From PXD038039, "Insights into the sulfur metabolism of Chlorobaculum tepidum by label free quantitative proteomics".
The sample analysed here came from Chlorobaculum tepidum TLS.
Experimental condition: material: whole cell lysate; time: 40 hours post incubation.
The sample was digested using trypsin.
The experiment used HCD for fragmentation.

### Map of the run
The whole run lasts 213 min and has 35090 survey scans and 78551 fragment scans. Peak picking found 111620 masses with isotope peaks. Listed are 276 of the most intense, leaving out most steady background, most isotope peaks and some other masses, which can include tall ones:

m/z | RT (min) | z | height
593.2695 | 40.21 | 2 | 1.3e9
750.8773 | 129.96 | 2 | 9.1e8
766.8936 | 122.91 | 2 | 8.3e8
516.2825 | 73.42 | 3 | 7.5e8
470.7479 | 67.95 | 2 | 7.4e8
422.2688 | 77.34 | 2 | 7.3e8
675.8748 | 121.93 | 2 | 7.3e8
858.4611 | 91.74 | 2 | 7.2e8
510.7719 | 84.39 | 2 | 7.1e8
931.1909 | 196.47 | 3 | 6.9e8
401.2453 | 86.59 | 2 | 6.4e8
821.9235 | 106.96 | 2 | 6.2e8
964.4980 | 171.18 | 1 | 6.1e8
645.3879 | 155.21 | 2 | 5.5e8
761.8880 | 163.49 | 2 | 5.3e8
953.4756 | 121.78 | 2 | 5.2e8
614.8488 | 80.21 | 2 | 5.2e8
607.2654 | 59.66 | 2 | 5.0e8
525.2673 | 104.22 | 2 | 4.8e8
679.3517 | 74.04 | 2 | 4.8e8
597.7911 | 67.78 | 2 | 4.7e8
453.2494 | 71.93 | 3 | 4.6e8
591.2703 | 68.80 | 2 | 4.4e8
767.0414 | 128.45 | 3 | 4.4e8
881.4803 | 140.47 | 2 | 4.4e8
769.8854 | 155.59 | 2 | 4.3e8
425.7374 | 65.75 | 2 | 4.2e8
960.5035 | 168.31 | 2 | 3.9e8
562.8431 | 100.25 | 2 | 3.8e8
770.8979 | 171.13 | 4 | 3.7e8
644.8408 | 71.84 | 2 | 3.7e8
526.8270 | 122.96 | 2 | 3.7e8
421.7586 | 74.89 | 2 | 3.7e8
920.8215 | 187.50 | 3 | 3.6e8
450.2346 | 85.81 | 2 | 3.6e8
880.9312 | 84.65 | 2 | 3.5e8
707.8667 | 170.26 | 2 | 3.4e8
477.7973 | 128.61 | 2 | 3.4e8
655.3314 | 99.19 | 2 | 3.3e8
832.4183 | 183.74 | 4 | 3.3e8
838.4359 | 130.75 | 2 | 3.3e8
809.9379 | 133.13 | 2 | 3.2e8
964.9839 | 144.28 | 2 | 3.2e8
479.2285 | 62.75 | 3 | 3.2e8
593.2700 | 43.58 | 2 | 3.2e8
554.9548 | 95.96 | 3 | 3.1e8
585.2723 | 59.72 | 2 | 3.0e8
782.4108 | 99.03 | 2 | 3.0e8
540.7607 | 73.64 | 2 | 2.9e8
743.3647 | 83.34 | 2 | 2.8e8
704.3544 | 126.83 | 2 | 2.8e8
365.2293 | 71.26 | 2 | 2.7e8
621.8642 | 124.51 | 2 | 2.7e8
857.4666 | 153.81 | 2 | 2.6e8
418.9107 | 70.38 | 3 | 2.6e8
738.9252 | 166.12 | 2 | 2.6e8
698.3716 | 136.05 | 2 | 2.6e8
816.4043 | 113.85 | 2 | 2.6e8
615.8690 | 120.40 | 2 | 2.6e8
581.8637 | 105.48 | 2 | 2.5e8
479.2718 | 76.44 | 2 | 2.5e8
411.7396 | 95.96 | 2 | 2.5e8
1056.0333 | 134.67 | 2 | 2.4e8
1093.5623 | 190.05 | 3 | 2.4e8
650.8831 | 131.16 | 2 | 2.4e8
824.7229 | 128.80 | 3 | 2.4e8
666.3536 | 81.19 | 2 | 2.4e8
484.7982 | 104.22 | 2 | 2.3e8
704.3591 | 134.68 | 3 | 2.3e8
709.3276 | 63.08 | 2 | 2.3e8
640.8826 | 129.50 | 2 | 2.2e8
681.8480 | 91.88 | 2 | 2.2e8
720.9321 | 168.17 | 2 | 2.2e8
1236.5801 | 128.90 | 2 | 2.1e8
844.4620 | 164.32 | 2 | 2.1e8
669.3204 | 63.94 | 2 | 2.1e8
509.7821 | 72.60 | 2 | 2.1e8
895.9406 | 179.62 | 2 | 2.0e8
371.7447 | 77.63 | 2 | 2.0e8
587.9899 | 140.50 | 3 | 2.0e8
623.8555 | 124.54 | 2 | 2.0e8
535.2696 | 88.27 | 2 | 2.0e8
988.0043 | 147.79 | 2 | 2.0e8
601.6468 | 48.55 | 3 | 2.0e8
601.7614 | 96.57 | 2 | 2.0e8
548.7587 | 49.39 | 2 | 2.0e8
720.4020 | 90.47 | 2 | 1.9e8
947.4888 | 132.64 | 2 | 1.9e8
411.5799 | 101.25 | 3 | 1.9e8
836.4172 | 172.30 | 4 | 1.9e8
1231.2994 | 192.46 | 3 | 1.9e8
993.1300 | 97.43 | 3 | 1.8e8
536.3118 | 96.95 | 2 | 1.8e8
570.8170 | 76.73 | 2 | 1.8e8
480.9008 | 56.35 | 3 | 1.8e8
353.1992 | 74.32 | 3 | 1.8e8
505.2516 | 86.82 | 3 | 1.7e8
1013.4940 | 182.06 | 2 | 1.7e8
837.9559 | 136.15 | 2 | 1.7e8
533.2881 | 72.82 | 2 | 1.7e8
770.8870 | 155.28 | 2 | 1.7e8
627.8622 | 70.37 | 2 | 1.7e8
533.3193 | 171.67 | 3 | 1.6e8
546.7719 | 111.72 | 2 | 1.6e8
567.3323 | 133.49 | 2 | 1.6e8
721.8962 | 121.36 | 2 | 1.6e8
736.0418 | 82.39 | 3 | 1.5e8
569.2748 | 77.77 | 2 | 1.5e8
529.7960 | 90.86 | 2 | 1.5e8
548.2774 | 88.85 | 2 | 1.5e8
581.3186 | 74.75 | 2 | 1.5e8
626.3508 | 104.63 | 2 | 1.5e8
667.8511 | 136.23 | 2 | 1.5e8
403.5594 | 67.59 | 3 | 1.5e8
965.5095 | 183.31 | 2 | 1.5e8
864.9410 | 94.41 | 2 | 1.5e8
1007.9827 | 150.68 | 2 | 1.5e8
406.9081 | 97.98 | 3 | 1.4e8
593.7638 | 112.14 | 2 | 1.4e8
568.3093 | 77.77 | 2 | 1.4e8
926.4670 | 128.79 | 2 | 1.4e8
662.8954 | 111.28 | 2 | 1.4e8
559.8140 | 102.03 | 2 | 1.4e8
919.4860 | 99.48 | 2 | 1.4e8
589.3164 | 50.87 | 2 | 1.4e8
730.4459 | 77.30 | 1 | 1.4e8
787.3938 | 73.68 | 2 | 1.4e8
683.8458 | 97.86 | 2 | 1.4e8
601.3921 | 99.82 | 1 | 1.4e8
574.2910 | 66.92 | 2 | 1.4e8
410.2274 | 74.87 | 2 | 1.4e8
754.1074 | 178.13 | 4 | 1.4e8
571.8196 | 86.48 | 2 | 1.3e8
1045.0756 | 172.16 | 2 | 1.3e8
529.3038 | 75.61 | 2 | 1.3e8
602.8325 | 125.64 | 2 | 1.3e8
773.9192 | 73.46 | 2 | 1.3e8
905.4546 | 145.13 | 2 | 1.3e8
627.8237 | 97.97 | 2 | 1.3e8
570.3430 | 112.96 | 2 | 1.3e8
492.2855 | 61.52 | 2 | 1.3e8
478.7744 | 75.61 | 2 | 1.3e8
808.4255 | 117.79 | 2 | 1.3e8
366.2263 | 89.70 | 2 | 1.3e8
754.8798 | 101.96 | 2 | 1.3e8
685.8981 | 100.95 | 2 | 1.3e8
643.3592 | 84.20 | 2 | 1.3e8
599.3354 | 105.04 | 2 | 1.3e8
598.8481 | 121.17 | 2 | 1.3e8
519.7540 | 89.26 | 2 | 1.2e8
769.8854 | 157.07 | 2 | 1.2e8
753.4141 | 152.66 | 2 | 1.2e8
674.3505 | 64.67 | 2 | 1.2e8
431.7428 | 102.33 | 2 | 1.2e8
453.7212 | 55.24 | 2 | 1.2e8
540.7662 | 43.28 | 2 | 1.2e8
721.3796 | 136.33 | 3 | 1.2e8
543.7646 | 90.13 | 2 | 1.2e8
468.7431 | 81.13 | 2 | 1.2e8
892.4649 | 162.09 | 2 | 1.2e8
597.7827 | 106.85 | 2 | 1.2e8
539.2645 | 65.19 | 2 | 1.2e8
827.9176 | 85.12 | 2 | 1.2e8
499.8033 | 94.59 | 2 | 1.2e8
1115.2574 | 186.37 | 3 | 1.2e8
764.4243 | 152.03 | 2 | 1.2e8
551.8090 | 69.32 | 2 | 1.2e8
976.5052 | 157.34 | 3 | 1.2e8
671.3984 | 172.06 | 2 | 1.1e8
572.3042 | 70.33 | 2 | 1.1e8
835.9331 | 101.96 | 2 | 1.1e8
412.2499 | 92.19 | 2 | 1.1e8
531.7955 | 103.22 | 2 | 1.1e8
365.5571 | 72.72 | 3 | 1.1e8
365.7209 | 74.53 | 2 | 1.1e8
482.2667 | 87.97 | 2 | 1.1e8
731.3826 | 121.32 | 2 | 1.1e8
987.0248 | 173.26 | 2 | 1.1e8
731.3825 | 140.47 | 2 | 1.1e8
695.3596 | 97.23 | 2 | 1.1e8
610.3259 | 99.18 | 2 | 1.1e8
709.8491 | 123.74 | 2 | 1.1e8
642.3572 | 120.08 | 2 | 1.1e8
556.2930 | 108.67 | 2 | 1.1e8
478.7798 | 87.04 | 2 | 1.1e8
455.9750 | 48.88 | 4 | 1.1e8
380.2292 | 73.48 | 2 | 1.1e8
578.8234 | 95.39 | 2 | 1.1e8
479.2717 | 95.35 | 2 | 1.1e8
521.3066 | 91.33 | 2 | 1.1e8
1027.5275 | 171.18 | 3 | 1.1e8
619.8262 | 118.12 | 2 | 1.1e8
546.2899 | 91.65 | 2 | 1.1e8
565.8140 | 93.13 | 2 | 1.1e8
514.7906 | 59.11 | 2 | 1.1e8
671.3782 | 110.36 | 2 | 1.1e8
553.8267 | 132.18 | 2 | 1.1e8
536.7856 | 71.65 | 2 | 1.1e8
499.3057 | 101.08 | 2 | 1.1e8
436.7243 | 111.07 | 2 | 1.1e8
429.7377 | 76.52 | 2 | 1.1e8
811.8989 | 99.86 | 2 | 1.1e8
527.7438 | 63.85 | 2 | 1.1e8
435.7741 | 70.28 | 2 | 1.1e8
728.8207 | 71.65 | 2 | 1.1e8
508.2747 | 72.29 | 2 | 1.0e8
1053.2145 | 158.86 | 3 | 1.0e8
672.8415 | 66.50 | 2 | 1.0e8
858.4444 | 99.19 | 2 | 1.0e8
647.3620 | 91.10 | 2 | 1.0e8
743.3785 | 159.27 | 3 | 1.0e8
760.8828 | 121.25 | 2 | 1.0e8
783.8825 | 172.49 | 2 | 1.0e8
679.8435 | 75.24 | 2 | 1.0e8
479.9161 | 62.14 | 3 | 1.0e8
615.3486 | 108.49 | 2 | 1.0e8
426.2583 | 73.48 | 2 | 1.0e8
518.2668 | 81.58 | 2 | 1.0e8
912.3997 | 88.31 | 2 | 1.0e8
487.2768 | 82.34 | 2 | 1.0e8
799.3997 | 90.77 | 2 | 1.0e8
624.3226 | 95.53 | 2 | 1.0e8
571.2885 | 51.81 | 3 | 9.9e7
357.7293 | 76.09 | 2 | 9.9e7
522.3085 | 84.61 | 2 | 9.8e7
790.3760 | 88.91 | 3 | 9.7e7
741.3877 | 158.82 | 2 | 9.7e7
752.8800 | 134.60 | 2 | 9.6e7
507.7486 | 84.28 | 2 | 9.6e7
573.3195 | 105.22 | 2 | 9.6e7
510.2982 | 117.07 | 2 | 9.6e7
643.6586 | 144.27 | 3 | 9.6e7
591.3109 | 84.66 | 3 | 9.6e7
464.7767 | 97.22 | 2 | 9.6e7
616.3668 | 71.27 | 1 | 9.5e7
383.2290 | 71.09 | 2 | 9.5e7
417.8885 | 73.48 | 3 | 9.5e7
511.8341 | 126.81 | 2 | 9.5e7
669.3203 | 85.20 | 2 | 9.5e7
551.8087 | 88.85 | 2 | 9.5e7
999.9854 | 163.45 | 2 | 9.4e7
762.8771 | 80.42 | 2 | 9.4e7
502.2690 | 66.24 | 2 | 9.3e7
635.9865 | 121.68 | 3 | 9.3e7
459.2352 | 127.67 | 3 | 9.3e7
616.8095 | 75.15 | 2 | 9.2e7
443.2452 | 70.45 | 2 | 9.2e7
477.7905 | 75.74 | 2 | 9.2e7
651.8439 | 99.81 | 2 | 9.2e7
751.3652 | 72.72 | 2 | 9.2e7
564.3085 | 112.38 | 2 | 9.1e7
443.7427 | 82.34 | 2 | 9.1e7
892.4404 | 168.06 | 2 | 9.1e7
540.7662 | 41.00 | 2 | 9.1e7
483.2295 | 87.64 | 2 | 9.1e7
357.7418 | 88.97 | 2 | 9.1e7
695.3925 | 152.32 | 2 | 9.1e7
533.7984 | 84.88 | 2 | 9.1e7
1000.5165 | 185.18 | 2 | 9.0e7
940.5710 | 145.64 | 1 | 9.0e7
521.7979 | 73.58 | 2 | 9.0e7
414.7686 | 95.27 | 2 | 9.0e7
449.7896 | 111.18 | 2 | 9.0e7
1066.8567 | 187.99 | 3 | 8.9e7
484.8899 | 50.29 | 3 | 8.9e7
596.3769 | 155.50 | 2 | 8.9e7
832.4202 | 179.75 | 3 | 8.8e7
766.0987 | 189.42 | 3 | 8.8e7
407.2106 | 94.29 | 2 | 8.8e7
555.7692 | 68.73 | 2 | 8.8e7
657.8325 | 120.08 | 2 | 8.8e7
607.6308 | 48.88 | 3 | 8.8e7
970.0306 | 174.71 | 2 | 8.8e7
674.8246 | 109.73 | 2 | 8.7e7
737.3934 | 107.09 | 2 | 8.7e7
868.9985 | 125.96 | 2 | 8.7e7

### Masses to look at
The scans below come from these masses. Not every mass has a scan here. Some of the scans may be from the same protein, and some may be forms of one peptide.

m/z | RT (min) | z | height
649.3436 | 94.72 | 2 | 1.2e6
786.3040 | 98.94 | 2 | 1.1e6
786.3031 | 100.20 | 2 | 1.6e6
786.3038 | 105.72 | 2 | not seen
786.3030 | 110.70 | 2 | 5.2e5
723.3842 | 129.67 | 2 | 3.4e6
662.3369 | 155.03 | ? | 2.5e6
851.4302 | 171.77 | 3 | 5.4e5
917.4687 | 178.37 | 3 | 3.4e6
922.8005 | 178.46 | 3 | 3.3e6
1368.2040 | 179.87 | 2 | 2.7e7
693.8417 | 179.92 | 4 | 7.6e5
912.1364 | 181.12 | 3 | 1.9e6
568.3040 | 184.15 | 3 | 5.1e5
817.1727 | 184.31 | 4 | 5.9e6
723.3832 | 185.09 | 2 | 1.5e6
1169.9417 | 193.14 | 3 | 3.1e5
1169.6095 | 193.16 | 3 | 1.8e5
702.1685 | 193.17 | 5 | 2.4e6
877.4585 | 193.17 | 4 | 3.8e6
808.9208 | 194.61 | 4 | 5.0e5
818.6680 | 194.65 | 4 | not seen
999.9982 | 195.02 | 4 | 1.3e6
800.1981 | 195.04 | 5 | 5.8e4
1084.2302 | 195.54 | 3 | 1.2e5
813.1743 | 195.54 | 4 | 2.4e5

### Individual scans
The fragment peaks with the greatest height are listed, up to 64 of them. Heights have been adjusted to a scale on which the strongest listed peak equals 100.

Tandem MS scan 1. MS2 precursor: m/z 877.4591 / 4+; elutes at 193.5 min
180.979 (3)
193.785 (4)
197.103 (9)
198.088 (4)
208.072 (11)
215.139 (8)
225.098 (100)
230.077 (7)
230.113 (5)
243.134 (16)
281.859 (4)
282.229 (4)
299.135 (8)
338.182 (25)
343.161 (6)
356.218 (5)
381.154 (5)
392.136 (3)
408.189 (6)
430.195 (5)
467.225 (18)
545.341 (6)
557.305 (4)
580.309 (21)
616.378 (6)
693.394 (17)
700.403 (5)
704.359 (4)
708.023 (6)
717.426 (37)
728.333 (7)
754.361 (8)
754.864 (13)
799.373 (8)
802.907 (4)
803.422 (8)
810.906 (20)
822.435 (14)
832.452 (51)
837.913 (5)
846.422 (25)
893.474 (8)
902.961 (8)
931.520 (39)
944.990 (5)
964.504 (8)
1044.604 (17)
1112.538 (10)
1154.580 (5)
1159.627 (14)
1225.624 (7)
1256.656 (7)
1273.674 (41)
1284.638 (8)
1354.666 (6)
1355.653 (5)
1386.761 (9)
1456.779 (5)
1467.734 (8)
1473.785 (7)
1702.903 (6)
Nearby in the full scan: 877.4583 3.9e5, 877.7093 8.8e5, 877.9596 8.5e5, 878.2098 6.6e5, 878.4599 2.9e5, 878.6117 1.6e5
Possible sequences:
1. SHIELLEAAYNHELAITQSINDLVDTALREK, probability 99%
Fragment assignments:
* 197.10 = a2
* 215.14 = internal IT
* 225.10 = b2
* 230.08 = internal ND
* 230.11 = internal TQ
* 243.13 = internal IE
* 338.18 = b3
* 343.16 = internal IND
* 356.22 = internal IEL
* 381.15 = internal NHE
* 430.20 = internal SIND
* 467.23 = b4
* 545.34 = y4
* 580.31 = b5
* 616.38 = y5
* 693.39 = b6
* 700.40 = y6-NH3
* 717.43 = y6
* 754.36 = b13(2+)
* 754.86 = b13(2+) iso1
* 810.91 = b14(2+)
* 822.44 = b7
* 832.45 = y7
* 837.91 = b15-NH3(2+)
* 846.42 = b15(2+)
* 893.47 = b8
* 902.96 = b16(2+)
* 931.52 = y8
* 964.50 = b9
* 1044.60 = y9
* 1159.63 = y10
* 1256.66 = y11-NH3
* 1273.67 = y11
* 1386.76 = y12
* 1473.79 = y13
* 1702.90 = y15

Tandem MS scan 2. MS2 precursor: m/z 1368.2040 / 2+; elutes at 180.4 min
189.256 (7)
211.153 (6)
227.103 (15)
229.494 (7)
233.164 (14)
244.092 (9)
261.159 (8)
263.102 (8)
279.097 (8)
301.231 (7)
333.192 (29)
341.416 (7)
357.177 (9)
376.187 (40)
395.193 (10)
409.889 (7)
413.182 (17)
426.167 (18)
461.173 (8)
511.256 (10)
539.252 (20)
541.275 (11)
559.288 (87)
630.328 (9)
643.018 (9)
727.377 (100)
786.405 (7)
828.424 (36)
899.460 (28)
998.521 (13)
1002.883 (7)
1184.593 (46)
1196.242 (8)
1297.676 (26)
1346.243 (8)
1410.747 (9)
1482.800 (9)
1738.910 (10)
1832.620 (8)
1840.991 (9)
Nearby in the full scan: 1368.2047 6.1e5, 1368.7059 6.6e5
Possible sequences:
1. LFDYINETGSLALIGEVATPAPEWK picked at isotope +1, probability 98%
Fragment assignments:
* 227.10 = internal PE
* 233.16 = a2
* 244.09 = internal NE
* 261.16 = b2
* 263.10 = internal FD
* 279.10 = internal DY
* 333.19 = y2
* 357.18 = internal INE
* 376.19 = b3
* 395.19 = internal PAPE
* 413.18 = internal PEW
* 426.17 = internal FDY
* 511.26 = a4
* 539.25 = b4
* 541.28 = y4-H2O
* 559.29 = y4
* 630.33 = y5
* 727.38 = y6
* 828.42 = y7
* 899.46 = y8
* 998.52 = y9
* 1184.59 = y11
* 1297.68 = y12
* 1410.75 = y13
* 1738.91 = y17

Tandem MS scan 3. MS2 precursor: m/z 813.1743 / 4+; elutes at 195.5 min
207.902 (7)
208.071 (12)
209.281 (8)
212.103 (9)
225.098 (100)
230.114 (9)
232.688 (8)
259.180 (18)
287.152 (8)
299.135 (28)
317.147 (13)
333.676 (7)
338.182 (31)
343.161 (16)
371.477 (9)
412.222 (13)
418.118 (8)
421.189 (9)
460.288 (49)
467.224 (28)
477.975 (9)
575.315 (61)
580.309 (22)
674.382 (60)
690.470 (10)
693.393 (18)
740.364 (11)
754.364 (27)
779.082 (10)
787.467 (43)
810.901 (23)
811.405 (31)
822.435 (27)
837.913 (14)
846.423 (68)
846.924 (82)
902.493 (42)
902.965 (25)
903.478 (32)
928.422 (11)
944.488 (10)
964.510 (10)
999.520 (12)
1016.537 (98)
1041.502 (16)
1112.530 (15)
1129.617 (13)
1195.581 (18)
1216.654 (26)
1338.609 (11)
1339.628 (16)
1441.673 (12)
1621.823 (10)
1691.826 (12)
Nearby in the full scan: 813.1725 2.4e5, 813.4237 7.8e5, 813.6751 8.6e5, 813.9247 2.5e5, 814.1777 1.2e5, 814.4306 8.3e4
Against scan 1, this peptide measures about 257.14 Da lighter. Shared peaks include scan 1's b5, b6, b7, b9, b13(2+), b14(2+), b15(2+) and b16(2+). Moved by the same mass: that scan's y6 to 460.29 (y4 here), y7 to 575.32 (y5 here), y8 to 674.38 (y6 here), y9 to 787.47 (y7 here), y10 to 902.49 (y8 here).
Possible sequences:
1. SHIELLEAAYNHELAITQSINDLVDTALR, probability 99%
Fragment assignments:
* 212.10 = internal TQ-H2O
* 225.10 = b2
* 230.11 = internal TQ
* 299.14 = internal TQS-H2O
* 317.15 = internal TQS
* 338.18 = b3
* 343.16 = internal IND
* 460.29 = y4
* 467.22 = b4
* 575.32 = y5
* 580.31 = b5
* 674.38 = y6
* 693.39 = b6
* 754.36 = b13(2+)
* 787.47 = y7
* 810.90 = b14(2+)
* 811.41 = b14(2+) iso1
* 822.44 = b7
* 837.91 = b15-NH3(2+)
* 846.42 = b15(2+)
* 846.92 = b15(2+) iso1
* 902.49 = y8
* 902.97 = b16(2+)
* 944.49 = b17-H2O(2+)
* 964.51 = b9
* 1016.54 = y9
* 1129.62 = y10
* 1216.65 = y11
* 1691.83 = b15

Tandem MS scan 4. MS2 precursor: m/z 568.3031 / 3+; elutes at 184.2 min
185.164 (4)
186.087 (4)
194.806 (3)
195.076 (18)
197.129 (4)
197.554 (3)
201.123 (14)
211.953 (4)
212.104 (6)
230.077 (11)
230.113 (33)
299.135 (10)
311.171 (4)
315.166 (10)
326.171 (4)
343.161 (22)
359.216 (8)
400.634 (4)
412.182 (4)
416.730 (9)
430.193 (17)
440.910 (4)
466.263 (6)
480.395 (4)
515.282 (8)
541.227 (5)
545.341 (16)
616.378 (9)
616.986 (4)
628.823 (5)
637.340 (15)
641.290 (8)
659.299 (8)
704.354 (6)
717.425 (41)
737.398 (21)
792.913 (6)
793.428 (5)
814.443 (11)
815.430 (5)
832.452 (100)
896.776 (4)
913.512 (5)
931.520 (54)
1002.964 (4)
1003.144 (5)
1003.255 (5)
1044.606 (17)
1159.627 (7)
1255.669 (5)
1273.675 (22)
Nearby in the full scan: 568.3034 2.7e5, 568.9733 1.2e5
Relative to scan 1, the neutral mass is about 1803.92 Da lighter. The peaks in common include scan 1's y4, y5, y6, y7, y8, y9, y10 and y11.
Possible sequences:
1. TQSINDLVDTALREK, probability 99%
Fragment assignments:
* 201.12 = internal SI
* 212.10 = b2-H2O
* 230.08 = internal ND
* 230.11 = b2
* 299.14 = b3-H2O
* 315.17 = internal SIN
* 343.16 = internal IND
* 359.22 = y6(2+)
* 416.73 = y7(2+)
* 430.19 = internal SIND
* 466.26 = y8(2+)
* 545.34 = y4
* 616.38 = y5
* 628.82 = y11-NH3(2+)
* 637.34 = y11(2+)
* 641.29 = b6-H2O
* 659.30 = b6
* 717.43 = y6
* 737.40 = y13(2+)
* 792.91 = y14-NH3(2+)
* 814.44 = y7-H2O
* 815.43 = y7-NH3
* 832.45 = y7
* 913.51 = y8-H2O
* 931.52 = y8
* 1044.61 = y9
* 1159.63 = y10
* 1255.67 = y11-H2O
* 1273.68 = y11

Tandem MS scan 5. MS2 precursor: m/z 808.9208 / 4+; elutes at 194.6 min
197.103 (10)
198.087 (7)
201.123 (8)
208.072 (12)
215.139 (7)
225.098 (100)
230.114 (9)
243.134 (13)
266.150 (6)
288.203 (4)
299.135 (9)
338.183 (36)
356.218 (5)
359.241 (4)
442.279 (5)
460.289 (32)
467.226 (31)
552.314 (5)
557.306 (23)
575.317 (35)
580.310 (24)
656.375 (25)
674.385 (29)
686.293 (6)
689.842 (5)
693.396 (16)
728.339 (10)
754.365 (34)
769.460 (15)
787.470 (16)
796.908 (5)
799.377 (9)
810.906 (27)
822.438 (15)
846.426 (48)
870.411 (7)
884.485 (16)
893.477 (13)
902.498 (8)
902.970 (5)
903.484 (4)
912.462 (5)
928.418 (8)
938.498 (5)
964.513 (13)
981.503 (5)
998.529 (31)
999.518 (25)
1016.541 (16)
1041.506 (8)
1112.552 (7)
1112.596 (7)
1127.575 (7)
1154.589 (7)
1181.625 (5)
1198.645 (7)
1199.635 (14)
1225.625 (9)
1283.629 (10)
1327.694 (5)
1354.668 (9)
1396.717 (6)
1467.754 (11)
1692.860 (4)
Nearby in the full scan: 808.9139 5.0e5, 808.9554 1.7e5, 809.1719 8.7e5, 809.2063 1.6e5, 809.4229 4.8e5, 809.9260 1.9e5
Against scan 3, the neutral mass is about 17.01 Da lighter. Shared peaks include that scan's b14(2+), b15(2+), b16(2+), y4, y5, y6, y7 and y8. Moved by the same mass: scan 3's y9 to 999.52, y10 to 1112.60, y11 to 1199.64.
Possible sequences:
1. SHIELLEAAYNHELAITQSIN(-nh3)DLVDTALR, probability 65%
Fragment assignments:
* 197.10 = a2
* 201.12 = internal SI
* 215.14 = internal IT
* 225.10 = b2
* 230.11 = internal TQ
* 243.13 = internal IE
* 288.20 = y2
* 338.18 = b3
* 356.22 = internal IEL
* 359.24 = y3
* 442.28 = y4-H2O
* 460.29 = y4
* 467.23 = b4
* 552.31 = a5
* 557.31 = y5-H2O
* 575.32 = y5
* 580.31 = b5
* 656.38 = y6-H2O
* 674.39 = y6
* 689.84 = b12(2+)
* 693.40 = b6
* 754.37 = b13(2+)
* 769.46 = y7-H2O
* 787.47 = y7
* 810.91 = b14(2+)
* 822.44 = b7
* 846.43 = b15(2+)
* 884.49 = y8-H2O
* 893.48 = b8
* 902.50 = y8
* 902.97 = b16(2+)
* 964.51 = b9
* 981.50 = y9-H2O
* 999.52 = y9
* 1112.60 = y10
* 1127.58 = b10
* 1181.63 = y11-H2O
* 1199.64 = y11
* 1327.69 = y12

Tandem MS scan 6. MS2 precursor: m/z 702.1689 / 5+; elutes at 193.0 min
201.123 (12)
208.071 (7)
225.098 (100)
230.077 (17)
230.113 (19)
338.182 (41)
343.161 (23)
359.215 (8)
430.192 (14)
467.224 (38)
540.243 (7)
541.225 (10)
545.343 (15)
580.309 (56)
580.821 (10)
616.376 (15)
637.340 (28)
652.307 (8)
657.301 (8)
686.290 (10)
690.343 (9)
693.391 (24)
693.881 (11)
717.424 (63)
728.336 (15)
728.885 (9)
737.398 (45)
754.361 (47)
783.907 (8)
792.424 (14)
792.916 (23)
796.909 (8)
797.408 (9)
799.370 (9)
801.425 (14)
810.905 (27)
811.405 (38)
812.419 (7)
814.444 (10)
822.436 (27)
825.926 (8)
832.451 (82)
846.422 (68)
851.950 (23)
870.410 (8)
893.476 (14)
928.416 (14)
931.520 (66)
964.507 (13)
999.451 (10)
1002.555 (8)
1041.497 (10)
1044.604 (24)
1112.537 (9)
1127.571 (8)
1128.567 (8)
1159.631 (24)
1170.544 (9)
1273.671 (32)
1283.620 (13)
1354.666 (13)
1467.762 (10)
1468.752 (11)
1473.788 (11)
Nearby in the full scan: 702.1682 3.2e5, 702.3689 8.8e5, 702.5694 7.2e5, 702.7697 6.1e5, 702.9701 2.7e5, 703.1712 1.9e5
The same neutral mass as scan 1, at another charge. The peaks in common include that scan's y5, y6, y7, y8, y9, y10, y11 and y13.
Possible sequences:
1. SHIELLEAAYNHELAITQSINDLVDTALREK, probability 99%
Fragment assignments:
* 201.12 = internal SI
* 225.10 = b2
* 230.08 = internal ND
* 230.11 = internal TQ
* 338.18 = b3
* 343.16 = internal IND
* 359.22 = y6(2+)
* 430.19 = internal SIND
* 467.22 = b4
* 545.34 = y4
* 580.31 = b5
* 616.38 = y5
* 637.34 = y11(2+)
* 693.39 = b6
* 693.88 = y12(2+)
* 717.42 = y6
* 728.89 = y13-NH3(2+)
* 737.40 = y13(2+)
* 754.36 = b13(2+)
* 792.42 = y14-H2O(2+)
* 792.92 = y14-NH3(2+)
* 801.43 = y14(2+)
* 810.91 = b14(2+)
* 811.41 = b14(2+) iso1
* 814.44 = y7-H2O
* 822.44 = b7
* 832.45 = y7
* 846.42 = b15(2+)
* 851.95 = y15(2+)
* 893.48 = b8
* 931.52 = y8
* 964.51 = b9
* 1044.60 = y9
* 1127.57 = b10
* 1128.57 = b10 iso1
* 1159.63 = y10
* 1273.67 = y11
* 1473.79 = y13

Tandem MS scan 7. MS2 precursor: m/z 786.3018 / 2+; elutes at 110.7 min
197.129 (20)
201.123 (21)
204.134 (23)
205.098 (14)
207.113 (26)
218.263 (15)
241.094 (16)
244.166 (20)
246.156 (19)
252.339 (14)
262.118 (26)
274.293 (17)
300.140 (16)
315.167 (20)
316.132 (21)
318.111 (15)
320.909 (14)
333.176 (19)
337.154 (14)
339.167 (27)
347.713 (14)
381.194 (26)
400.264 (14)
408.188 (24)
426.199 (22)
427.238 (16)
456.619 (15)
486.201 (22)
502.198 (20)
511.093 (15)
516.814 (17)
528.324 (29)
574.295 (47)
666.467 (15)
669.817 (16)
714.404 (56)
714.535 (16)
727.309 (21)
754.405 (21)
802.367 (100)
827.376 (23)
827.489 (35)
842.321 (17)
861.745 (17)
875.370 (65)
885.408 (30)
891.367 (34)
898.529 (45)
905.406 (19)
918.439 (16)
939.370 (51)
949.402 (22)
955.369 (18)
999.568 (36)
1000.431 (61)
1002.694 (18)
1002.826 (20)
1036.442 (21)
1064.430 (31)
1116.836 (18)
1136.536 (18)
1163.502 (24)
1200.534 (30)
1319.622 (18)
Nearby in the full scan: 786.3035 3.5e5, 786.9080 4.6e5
Possible sequences:
1. ADMPAM(ox)PPGGMGGGM(ox)Y, probability 45%
2. ADMPAM(ox)PPGGM(ox)GGGMY, probability 40%
Fragment assignments under the best match:
* 318.11 = b3
* 486.20 = b5
* 842.32 = y9
* 875.37 = y10-CH4SO
* 939.37 = y10
Further peaks fit a co-eluting peptide: GFGFVDM(ox)PNESEAR, 2+, precursor 786.35. Ions: b2 205.10, y2 246.16, b3 262.12, y7 802.37, y8 949.40, y9 1064.43, y10 1163.50

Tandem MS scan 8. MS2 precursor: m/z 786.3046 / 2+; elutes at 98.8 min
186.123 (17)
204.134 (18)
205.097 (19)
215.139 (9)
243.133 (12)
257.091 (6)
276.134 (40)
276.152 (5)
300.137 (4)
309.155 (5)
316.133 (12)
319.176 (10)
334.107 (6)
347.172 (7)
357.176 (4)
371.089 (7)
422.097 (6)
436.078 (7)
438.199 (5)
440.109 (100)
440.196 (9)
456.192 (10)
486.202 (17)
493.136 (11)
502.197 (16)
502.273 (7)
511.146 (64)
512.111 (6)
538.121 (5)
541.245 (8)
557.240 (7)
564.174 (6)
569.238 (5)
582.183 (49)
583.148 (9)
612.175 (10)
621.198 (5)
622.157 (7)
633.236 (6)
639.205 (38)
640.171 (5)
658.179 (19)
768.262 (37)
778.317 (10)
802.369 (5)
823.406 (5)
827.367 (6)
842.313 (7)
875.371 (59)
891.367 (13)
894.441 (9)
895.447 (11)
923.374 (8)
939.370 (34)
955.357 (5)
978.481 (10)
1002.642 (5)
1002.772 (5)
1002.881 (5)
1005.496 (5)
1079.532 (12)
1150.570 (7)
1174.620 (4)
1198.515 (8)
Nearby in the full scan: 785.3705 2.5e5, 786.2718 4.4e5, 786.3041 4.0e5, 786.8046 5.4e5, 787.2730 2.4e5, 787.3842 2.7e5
Possible sequences:
1. ADM(ox)PAMPPGGMGGGM(ox)Y, probability 45%
2. ADM(ox)PAMPPGGM(ox)GGGMY, probability 40%
Fragment assignments under the best match:
* 334.11 = b3
* 438.20 = b5-CH4SO
* 502.20 = b5
* 569.24 = b6-CH4SO
* 633.24 = b6
* 778.32 = y9-CH4SO
* 842.31 = y9
* 875.37 = y10-CH4SO
* 923.37 = b10-H2O
* 939.37 = y10

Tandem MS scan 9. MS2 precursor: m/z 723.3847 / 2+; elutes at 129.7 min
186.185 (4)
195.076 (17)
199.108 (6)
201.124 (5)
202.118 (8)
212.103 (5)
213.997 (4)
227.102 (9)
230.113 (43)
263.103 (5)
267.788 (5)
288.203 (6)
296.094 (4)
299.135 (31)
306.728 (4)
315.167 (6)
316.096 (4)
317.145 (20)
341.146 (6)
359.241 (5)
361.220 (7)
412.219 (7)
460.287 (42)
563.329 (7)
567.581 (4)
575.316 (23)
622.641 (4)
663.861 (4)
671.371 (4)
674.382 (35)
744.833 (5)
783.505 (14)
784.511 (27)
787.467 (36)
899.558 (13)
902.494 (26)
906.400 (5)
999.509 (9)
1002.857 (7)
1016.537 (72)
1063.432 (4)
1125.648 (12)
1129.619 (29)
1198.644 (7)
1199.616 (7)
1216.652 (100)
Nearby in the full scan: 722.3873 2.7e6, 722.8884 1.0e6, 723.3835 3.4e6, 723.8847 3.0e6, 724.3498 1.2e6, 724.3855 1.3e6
Compared with scan 4, the neutral mass is about 257.13 Da lighter. The peaks in common include that scan's b2. Moved by the same mass: scan 4's y4 to 288.20 (y2 here), y5 to 359.24 (y3 here), y6 to 460.29 (y4 here), y7 to 575.32 (y5 here), y8 to 674.38 (y6 here).
Possible sequences:
1. TQSINDLVDTALR, probability 99%
Fragment assignments:
* 201.12 = internal SI
* 202.12 = a2
* 212.10 = b2-H2O
* 230.11 = b2
* 288.20 = y2
* 299.14 = b3-H2O
* 315.17 = internal SIN
* 317.15 = b3
* 359.24 = y3
* 412.22 = b4-H2O
* 460.29 = y4
* 575.32 = y5
* 674.38 = y6
* 787.47 = y7
* 902.49 = y8
* 999.51 = y9-NH3
* 1016.54 = y9
* 1129.62 = y10
* 1198.64 = y11-H2O
* 1199.62 = y11-NH3
* 1216.65 = y11

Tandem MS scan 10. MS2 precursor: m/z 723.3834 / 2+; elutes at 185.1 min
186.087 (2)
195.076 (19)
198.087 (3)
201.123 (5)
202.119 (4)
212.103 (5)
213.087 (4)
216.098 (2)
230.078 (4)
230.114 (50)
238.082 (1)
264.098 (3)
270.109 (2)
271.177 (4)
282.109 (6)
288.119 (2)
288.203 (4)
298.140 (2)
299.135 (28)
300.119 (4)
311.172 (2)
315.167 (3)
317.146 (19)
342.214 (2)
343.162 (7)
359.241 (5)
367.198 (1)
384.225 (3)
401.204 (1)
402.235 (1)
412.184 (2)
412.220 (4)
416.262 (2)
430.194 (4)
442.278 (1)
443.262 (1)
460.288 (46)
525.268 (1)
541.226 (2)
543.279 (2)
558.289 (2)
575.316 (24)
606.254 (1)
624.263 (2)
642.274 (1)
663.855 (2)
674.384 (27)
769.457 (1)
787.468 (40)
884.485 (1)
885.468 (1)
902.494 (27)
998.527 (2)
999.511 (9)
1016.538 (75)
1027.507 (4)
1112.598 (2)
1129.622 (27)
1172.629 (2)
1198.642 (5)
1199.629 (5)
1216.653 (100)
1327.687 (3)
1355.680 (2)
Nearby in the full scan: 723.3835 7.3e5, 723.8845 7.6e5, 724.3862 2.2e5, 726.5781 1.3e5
The same precursor as scan 9, but 55 min later. Shared peaks include that scan's y4, y5, y6, y7, y8, y9, y10 and y11.
Possible sequences:
1. TQSINDLVDTALR, probability 99%
Fragment assignments:
* 198.09 = internal QS-H2O
* 201.12 = internal SI
* 202.12 = a2
* 212.10 = b2-H2O
* 213.09 = b2-NH3
* 216.10 = internal QS
* 230.08 = internal ND
* 230.11 = b2
* 270.11 = internal DTA-H2O
* 271.18 = y2-NH3
* 288.12 = internal DTA
* 288.20 = y2
* 299.14 = b3-H2O
* 300.12 = b3-NH3
* 315.17 = internal SIN
* 317.15 = b3
* 342.21 = y3-NH3
* 343.16 = internal IND
* 359.24 = y3
* 401.20 = internal DTAL
* 412.22 = b4-H2O
* 430.19 = internal SIND
* 442.28 = y4-H2O
* 443.26 = y4-NH3
* 460.29 = y4
* 558.29 = y5-NH3
* 575.32 = y5
* 642.27 = b6-NH3
* 663.86 = y12-H2O(2+)
* 674.38 = y6
* 769.46 = y7-H2O
* 787.47 = y7
* 884.49 = y8-H2O
* 885.47 = y8-NH3
* 902.49 = y8
* 998.53 = y9-H2O
* 999.51 = y9-NH3
* 1016.54 = y9
* 1112.60 = y10-NH3
* 1129.62 = y10
* 1198.64 = y11-H2O
* 1199.63 = y11-NH3
* 1216.65 = y11
* 1327.69 = y12-NH3

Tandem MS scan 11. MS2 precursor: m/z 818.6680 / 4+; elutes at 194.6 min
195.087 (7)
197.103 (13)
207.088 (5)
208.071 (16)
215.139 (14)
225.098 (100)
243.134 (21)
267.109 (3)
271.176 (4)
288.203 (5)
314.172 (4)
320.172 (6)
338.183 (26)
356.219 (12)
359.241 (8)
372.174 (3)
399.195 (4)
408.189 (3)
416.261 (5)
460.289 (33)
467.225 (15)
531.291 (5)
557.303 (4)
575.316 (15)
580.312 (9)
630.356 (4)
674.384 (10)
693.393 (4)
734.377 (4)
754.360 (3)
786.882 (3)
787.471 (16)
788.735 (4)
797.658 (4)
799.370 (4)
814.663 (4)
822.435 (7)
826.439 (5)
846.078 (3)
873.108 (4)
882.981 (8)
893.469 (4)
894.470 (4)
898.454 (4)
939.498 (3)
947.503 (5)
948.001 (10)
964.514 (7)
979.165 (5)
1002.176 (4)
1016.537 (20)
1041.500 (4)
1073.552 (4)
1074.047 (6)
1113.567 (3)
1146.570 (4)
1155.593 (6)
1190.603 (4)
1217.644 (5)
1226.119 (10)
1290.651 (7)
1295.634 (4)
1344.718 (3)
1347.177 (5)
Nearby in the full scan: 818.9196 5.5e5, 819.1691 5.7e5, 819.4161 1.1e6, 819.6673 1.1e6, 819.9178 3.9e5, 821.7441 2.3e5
Compared with scan 3, the neutral mass is about 21.97 Da heavier. Shared peaks include scan 3's b6, b7, b9, b13(2+), y4, y5, y6 and y7.
Possible sequences:
1. SHIELLEAAYNHELAITQSINDLVDTALR plus a sodium ion in place of a proton (+21.982 Da), site not determined, probability 90%
Fragment assignments:
* 197.10 = a2
* 207.09 = b2-H2O
* 215.14 = internal IT
* 225.10 = b2
* 243.13 = internal IE
* 267.11 = internal HE
* 271.18 = y2-NH3
* 288.20 = y2
* 314.17 = internal LEA
* 320.17 = b3-H2O
* 338.18 = b3
* 356.22 = internal IEL
* 359.24 = y3
* 460.29 = y4
* 467.23 = b4
* 557.30 = y5-H2O
* 575.32 = y5
* 580.31 = b5
* 674.38 = y6
* 693.39 = b6
* 734.38 = y13(2+)
* 754.36 = b13(2+)
* 787.47 = y7
* 822.44 = b7
* 826.44 = y15(2+)
* 882.98 = y16(2+)
* 893.47 = b8
* 894.47 = b8 iso1
* 947.50 = y17(2+)
* 948.00 = y17(2+) iso1
* 964.51 = b9
* 1016.54 = y27(3+)
* 1290.65 = b23-H2O(2+)

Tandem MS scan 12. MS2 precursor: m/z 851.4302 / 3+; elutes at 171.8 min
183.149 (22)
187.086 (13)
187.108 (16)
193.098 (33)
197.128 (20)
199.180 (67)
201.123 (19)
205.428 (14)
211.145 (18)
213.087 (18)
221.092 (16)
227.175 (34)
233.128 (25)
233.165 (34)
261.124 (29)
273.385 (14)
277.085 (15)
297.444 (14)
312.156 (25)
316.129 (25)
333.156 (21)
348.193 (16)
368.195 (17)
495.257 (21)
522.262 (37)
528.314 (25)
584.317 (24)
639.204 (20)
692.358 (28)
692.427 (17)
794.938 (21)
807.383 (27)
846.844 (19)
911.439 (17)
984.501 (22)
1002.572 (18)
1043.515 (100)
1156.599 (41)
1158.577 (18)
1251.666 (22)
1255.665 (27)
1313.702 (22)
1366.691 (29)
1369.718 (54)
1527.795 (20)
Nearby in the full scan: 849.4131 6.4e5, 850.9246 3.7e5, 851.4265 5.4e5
Possible sequences: none found

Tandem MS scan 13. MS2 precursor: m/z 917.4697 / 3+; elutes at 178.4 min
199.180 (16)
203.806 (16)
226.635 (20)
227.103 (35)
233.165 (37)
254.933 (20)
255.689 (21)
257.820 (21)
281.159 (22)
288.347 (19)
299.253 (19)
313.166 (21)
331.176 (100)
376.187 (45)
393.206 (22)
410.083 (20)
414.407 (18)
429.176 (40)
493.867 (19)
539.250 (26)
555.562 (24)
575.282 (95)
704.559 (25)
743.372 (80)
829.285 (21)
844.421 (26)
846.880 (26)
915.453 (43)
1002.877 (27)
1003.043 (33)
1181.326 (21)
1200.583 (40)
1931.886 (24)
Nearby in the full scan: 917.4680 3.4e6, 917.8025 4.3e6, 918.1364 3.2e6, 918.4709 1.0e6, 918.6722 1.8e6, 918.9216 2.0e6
Possible sequences:
1. LFDYINETGSLALIGEVATPAPEW(ox)K, probability 40%
Fragment assignments:
* 233.17 = a2
* 331.18 = y2-H2O
* 376.19 = b3
* 429.18 = internal PEW(ox)
* 539.25 = b4
* 575.28 = y4
* 743.37 = y6
* 844.42 = y7
* 915.45 = y8
* 1200.58 = y11

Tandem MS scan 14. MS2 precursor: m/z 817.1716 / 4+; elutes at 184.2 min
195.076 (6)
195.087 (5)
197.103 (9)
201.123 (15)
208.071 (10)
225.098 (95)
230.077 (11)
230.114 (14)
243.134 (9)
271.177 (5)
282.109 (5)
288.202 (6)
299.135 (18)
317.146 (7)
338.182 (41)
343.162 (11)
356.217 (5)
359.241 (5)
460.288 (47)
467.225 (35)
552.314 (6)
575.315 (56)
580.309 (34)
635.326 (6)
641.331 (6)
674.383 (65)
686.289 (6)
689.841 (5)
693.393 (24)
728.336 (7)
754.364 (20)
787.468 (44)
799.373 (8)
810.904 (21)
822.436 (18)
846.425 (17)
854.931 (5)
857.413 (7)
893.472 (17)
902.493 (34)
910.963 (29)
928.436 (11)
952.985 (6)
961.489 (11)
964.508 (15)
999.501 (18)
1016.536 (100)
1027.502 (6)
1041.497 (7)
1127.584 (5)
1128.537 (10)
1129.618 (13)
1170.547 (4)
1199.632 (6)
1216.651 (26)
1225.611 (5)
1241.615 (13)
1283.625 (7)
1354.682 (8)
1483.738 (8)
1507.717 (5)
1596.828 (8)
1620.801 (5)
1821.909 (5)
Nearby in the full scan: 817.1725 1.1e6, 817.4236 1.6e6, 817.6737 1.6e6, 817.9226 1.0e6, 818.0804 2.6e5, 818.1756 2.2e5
Possible sequences: unidentified

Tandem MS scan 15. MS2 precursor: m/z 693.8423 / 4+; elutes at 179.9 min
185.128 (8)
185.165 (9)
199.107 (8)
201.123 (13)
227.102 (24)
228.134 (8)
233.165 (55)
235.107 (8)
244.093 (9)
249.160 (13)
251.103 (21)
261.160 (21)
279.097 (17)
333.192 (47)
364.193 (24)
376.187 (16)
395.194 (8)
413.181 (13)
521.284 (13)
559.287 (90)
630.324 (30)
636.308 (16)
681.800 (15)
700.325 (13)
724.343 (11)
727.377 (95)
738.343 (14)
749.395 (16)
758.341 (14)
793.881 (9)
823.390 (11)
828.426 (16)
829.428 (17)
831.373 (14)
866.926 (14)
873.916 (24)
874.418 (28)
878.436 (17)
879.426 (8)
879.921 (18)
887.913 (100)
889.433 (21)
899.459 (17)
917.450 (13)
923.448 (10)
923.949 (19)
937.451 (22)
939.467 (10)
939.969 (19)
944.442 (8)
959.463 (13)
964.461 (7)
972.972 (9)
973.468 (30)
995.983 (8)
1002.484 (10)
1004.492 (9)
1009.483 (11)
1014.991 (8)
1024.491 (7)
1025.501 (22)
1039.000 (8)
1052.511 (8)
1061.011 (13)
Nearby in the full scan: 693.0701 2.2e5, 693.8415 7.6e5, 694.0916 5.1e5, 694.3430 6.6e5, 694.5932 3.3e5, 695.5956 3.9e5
Possible sequences:
1. LFDYINETGSLALIGEVATPAPEWK plus a calcium ion in place of two protons (+37.947 Da), site not determined, probability 40%
Fragment assignments:
* 233.17 = a2
* 261.16 = b2
* 333.19 = y2
* 364.19 = y6(2+)
* 376.19 = b3
* 395.19 = internal PAPE
* 413.18 = internal PEW
* 559.29 = y4
* 630.32 = y5
* 727.38 = y6
* 828.43 = y7
* 829.43 = y7 iso1
* 899.46 = y8
* 939.47 = y18(2+)
* 939.97 = y18(2+) iso1
* 1061.01 = y20(2+)

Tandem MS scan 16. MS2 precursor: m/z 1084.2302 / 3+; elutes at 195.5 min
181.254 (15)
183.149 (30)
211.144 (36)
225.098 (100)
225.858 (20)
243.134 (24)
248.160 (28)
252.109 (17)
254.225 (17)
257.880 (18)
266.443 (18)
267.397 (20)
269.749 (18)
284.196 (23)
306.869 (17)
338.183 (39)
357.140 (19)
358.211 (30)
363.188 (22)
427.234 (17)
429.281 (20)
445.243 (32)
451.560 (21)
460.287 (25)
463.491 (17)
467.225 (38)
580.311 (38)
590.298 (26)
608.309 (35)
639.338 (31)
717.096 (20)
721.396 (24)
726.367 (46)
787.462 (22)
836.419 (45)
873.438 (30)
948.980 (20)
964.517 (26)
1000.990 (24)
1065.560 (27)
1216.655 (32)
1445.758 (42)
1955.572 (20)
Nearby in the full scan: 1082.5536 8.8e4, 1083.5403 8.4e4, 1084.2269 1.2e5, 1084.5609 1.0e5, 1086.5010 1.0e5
Possible sequences:
1. SHIELLEAAYNHELAITQSINDLVDTALR picked at isotope +1, probability 90%
Fragment assignments:
* 225.10 = b2
* 338.18 = b3
* 460.29 = y4
* 467.23 = b4
* 580.31 = b5
* 787.46 = y7
* 964.52 = b9
* 1216.66 = y11
* 1445.76 = y13

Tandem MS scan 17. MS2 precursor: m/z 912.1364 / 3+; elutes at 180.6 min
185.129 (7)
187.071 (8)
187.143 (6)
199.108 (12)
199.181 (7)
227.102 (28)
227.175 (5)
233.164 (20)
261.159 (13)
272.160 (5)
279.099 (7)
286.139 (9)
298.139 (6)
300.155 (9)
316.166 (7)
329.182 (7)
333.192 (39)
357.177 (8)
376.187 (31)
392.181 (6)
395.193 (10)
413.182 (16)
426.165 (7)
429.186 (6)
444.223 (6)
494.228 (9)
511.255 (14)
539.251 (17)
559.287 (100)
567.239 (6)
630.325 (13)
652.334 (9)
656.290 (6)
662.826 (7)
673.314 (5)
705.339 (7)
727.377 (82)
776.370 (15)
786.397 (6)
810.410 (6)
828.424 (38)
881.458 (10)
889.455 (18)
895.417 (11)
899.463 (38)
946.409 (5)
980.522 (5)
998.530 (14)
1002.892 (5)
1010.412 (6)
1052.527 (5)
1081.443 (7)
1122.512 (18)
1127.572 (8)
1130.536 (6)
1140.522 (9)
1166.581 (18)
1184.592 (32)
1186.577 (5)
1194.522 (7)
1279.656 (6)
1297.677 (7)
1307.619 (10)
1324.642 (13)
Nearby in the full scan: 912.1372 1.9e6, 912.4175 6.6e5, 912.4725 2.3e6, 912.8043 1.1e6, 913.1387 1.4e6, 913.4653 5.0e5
Possible sequences:
1. LFDYINETGSLALIGEVATPAPEWK, probability 99%
Fragment assignments:
* 185.13 = internal LA
* 187.07 = internal GE
* 199.11 = internal TP
* 199.18 = internal LI-CO
* 227.10 = internal PE
* 227.18 = internal LI
* 233.16 = a2
* 261.16 = b2
* 272.16 = internal SLA
* 279.10 = internal DY
* 286.14 = internal GEV
* 298.14 = internal APE
* 300.16 = internal IGE
* 316.17 = y2-NH3
* 329.18 = internal GSLA
* 333.19 = y2
* 357.18 = internal INE
* 376.19 = b3
* 392.18 = internal DYI
* 395.19 = internal PAPE
* 413.18 = internal PEW
* 426.17 = internal FDY
* 444.22 = y3-H2O
* 511.26 = a4
* 539.25 = b4
* 559.29 = y4
* 630.33 = y5
* 652.33 = b5
* 727.38 = y6
* 810.41 = y7-H2O
* 828.42 = y7
* 881.46 = y8-H2O
* 895.42 = b7
* 899.46 = y8
* 980.52 = y9-H2O
* 998.53 = y9
* 1122.51 = b10-H2O
* 1127.57 = y10
* 1140.52 = b10
* 1166.58 = y11-H2O
* 1184.59 = y11
* 1297.68 = y12
* 1307.62 = b12-NH3
* 1324.64 = b12

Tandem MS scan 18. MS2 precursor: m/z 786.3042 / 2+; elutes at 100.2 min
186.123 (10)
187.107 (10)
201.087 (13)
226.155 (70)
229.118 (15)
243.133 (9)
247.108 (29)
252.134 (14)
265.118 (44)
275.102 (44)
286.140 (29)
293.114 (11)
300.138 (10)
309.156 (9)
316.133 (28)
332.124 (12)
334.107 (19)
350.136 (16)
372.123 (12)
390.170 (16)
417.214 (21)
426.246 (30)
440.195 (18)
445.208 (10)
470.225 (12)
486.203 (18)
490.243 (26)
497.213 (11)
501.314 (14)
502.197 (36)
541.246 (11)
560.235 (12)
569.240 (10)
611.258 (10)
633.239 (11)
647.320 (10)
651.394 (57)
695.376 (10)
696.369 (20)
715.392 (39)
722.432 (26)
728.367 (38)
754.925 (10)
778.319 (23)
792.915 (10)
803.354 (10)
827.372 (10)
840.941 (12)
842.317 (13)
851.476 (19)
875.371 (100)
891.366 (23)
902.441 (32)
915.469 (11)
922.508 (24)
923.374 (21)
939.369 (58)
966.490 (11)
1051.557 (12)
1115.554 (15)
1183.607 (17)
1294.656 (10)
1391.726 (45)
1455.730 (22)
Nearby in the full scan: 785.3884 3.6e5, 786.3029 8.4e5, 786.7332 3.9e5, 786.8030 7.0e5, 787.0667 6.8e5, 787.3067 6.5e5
Possible sequences:
1. ADM(ox)PAMPPGGMGGGM(ox)Y, probability 45%
2. ADM(ox)PAMPPGGM(ox)GGGMY, probability 40%
Fragment assignments under the best match:
* 265.12 = y2-CH4SO
* 334.11 = b3
* 502.20 = b5
* 569.24 = b6-CH4SO
* 633.24 = b6
* 778.32 = y9-CH4SO
* 842.32 = y9
* 875.37 = y10-CH4SO
* 923.37 = b10-H2O
* 939.37 = y10
Further peaks fit a co-eluting peptide: M(ox)EIPAIPASPQGMSK, 2+, precursor 786.89. Ions: b3 390.17, y6 647.32, y9 902.44, y12 1183.61

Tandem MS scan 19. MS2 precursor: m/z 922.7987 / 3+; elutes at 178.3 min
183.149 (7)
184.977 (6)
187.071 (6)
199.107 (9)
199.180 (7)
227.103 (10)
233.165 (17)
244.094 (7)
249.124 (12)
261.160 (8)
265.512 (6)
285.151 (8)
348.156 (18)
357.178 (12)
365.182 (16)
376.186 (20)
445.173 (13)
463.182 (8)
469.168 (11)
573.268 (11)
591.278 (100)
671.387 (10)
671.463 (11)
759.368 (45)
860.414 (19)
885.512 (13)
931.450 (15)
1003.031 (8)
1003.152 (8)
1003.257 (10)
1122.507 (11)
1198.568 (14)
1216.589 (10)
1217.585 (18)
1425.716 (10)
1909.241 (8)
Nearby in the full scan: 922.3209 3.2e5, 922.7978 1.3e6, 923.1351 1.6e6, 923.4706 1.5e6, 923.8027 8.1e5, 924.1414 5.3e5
Possible sequences:
1. LFDYINETGSLALIGEVATPAPEW(diox)K, probability 40%
Fragment assignments:
* 187.07 = internal GE
* 199.11 = internal TP
* 227.10 = internal PE
* 233.17 = a2
* 244.09 = internal NE
* 261.16 = b2
* 348.16 = y2-NH3
* 357.18 = internal INE
* 365.18 = y2
* 376.19 = b3
* 445.17 = internal PEW(diox)
* 573.27 = y4-H2O
* 591.28 = y4
* 759.37 = y6
* 860.41 = y7
* 931.45 = y8
* 1122.51 = b10-H2O
* 1198.57 = y11-H2O
* 1216.59 = y11
* 1425.72 = y13-NH3

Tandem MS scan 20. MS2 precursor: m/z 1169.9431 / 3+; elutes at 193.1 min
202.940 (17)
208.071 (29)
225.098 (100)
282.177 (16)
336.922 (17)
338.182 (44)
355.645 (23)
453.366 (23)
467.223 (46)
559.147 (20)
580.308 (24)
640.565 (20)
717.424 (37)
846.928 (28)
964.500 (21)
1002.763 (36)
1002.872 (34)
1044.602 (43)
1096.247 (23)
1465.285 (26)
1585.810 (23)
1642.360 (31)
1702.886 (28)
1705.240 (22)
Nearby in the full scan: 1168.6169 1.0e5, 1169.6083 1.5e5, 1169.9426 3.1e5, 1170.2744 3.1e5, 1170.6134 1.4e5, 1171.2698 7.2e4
Compared with scan 6, this peptide measures about 1.00 Da heavier. The peaks in common include that scan's b2, b3, b4, b5, b9, y6 and y9.
Possible sequences:
1. SHIELLEAAYN(deam)HELAITQSINDLVDTALREK, probability 65%
2. SHIELLEAAYNHELAITQSINDLVDTALREK picked at isotope +1, probability 25%
Fragment assignments under the best match:
* 225.10 = b2
* 338.18 = b3
* 467.22 = b4
* 580.31 = b5
* 717.42 = y6
* 964.50 = b9
* 1044.60 = y9
* 1585.81 = y28(2+)
* 1642.36 = y29(2+)
* 1702.89 = y15

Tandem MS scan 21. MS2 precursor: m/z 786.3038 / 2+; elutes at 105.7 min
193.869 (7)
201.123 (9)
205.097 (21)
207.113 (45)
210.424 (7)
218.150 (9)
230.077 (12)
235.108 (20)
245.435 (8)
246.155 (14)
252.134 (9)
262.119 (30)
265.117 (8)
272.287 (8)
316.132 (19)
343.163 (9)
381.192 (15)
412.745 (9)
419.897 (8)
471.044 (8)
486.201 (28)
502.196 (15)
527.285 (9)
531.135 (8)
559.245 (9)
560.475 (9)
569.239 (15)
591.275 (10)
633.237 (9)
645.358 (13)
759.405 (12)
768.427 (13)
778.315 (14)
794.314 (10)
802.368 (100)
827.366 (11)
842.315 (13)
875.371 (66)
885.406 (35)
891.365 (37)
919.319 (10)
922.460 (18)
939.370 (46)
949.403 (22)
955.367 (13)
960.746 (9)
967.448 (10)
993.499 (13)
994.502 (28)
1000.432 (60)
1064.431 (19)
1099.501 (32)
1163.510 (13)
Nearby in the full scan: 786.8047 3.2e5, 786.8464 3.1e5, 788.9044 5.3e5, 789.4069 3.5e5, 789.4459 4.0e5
Possible sequences:
1. ADMPAM(ox)PPGGMGGGM(ox)Y, probability 15%
2. ADM(ox)PAMPPGGMGGGM(ox)Y, probability 15%
3. ADMPAM(ox)PPGGM(ox)GGGMY, probability 15%
4. ADM(ox)PAMPPGGM(ox)GGGMY, probability 15%
Fragment assignments under the best match:
* 265.12 = y2-CH4SO
* 486.20 = b5
* 569.24 = b6-CH4SO
* 633.24 = b6
* 778.32 = y9-CH4SO
* 842.32 = y9
* 875.37 = y10-CH4SO
* 939.37 = y10
Further peaks fit a co-eluting peptide: GFGFVDM(ox)PNESEAR, 2+, precursor 786.35. Ions: b2 205.10, y2 246.16, b3 262.12, y5 591.28, y7 802.37, y8 949.40, y9 1064.43

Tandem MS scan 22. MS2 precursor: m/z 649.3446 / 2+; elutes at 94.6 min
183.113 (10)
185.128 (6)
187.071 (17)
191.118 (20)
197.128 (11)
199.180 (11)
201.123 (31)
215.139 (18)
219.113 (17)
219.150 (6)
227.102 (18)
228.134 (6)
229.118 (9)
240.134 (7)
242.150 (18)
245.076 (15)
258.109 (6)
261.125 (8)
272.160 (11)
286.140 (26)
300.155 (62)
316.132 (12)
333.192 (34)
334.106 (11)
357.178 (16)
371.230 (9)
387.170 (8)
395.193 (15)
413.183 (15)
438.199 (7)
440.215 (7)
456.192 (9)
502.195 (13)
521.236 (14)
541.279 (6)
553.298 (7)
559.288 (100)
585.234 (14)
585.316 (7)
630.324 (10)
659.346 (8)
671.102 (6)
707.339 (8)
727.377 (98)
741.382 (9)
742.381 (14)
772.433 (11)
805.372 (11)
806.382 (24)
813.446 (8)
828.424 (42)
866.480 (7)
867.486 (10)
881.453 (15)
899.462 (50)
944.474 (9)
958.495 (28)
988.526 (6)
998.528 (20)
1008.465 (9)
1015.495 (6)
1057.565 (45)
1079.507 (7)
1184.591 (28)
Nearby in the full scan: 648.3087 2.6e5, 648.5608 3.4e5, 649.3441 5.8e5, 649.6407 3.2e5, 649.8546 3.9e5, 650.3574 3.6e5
Relative to scan 17, the neutral mass is about 1436.71 Da lighter. Shared peaks include scan 17's y2, y4, y5, y6, y7, y8, y9 and y11.
Possible sequences:
1. IGEVATPAPEWK, probability 99%
Fragment assignments:
* 187.07 = internal GE
* 201.12 = internal EV-CO
* 227.10 = internal PE
* 229.12 = internal EV
* 272.16 = a3
* 286.14 = internal GEV
* 300.16 = b3
* 316.13 = internal EW
* 333.19 = y2
* 357.18 = internal GEVA
* 395.19 = internal PAPE
* 413.18 = internal PEW
* 541.28 = y4-H2O
* 553.30 = b6-H2O
* 559.29 = y4
* 630.32 = y5
* 727.38 = y6
* 828.42 = y7
* 881.45 = y8-H2O
* 899.46 = y8
* 998.53 = y9
* 1184.59 = y11

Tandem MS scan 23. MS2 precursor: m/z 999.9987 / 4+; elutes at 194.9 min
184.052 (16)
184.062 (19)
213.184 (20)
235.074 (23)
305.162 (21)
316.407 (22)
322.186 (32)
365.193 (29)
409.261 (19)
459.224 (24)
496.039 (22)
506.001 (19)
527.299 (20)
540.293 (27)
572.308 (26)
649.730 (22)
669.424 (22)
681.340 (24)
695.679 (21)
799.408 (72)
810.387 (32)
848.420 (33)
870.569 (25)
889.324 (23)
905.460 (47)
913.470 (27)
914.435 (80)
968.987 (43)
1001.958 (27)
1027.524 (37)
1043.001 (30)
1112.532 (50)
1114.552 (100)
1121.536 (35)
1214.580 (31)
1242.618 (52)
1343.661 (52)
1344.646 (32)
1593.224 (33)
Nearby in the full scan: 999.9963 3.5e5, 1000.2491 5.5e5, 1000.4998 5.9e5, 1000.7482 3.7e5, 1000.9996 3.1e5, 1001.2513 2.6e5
Possible sequences:
1. LNHQVNFEAASAHLYLQM(ox)SAWLLTQSLDSTAAFFR, probability 90%
Fragment assignments:
* 235.07 = internal M(ox)S
* 305.16 = y2-NH3
* 322.19 = y2
* 365.19 = b3
* 527.30 = internal HLYL
* 540.29 = y4
* 799.41 = y7
* 848.42 = b15(2+)
* 905.46 = y16-NH3(2+)
* 914.44 = y8
* 968.99 = b17(2+)
* 1027.52 = y9
* 1112.53 = b20-H2O(2+)
* 1114.55 = y10
* 1121.54 = b20(2+)
* 1214.58 = b21(2+)
* 1242.62 = y11
* 1343.66 = y12

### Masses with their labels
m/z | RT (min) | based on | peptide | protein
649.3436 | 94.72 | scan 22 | IGEVATPAPEWK | ftn
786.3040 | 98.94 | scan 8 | ADM(ox)PAMPPGGMGGGM(ox)Y (site uncertain) | groEL
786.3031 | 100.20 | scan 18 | ADM(ox)PAMPPGGMGGGM(ox)Y (site uncertain) | groEL
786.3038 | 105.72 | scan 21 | ADMPAM(ox)PPGGMGGGM(ox)Y (only a guess) | groEL, if the peptide is right
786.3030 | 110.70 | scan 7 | ADMPAM(ox)PPGGMGGGM(ox)Y (site uncertain) | groEL
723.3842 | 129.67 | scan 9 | TQSINDLVDTALR | ftn
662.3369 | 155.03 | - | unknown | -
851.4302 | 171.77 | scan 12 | unknown | -
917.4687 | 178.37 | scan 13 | LFDYINETGSLALIGEVATPAPEW(ox)K (only a guess) | ftn, if the peptide is right
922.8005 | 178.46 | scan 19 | LFDYINETGSLALIGEVATPAPEW(diox)K (only a guess) | ftn, if the peptide is right
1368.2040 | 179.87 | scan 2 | LFDYINETGSLALIGEVATPAPEWK picked at isotope +1 | ftn
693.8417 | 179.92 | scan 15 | LFDYINETGSLALIGEVATPAPEWK plus a calcium ion in place of two protons (+37.947 Da), site not determined (only a guess) | ftn, if the peptide is right
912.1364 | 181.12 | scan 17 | LFDYINETGSLALIGEVATPAPEWK | ftn
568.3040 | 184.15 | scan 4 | TQSINDLVDTALREK | ftn
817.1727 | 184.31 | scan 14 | unknown | -
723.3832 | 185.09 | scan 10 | TQSINDLVDTALR | ftn
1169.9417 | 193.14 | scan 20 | SHIELLEAAYN(deam)HELAITQSINDLVDTALREK (uncertain) | ftn
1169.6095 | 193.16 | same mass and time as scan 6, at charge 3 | SHIELLEAAYNHELAITQSINDLVDTALREK | ftn
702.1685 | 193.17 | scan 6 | SHIELLEAAYNHELAITQSINDLVDTALREK | ftn
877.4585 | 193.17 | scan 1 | SHIELLEAAYNHELAITQSINDLVDTALREK | ftn
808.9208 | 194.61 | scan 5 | SHIELLEAAYNHELAITQSIN(-nh3)DLVDTALR (uncertain) | ftn, if the peptide is right
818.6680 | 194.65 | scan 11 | SHIELLEAAYNHELAITQSINDLVDTALR and a sodium ion in place of a proton (+21.982 Da), position not fixed by the fragments | ftn
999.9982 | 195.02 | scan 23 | LNHQVNFEAASAHLYLQM(ox)SAWLLTQSLDSTAAFFR | ftn
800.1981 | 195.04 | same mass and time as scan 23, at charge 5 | LNHQVNFEAASAHLYLQM(ox)SAWLLTQSLDSTAAFFR | ftn
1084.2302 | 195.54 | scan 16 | SHIELLEAAYNHELAITQSINDLVDTALR picked at isotope +1 | ftn
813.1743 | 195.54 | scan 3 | SHIELLEAAYNHELAITQSINDLVDTALR | ftn

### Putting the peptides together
- Scans 1, 2, 3, 4, 6, 9, 10, 11, 16, 17, 20, 22 and 23: 7 peptides of Ferritin (ftn, Q8KBP5). These scans cover residues 10-44 and 57-112 of its 203 residues. Scans 5, 13, 15 and 19 may belong here too.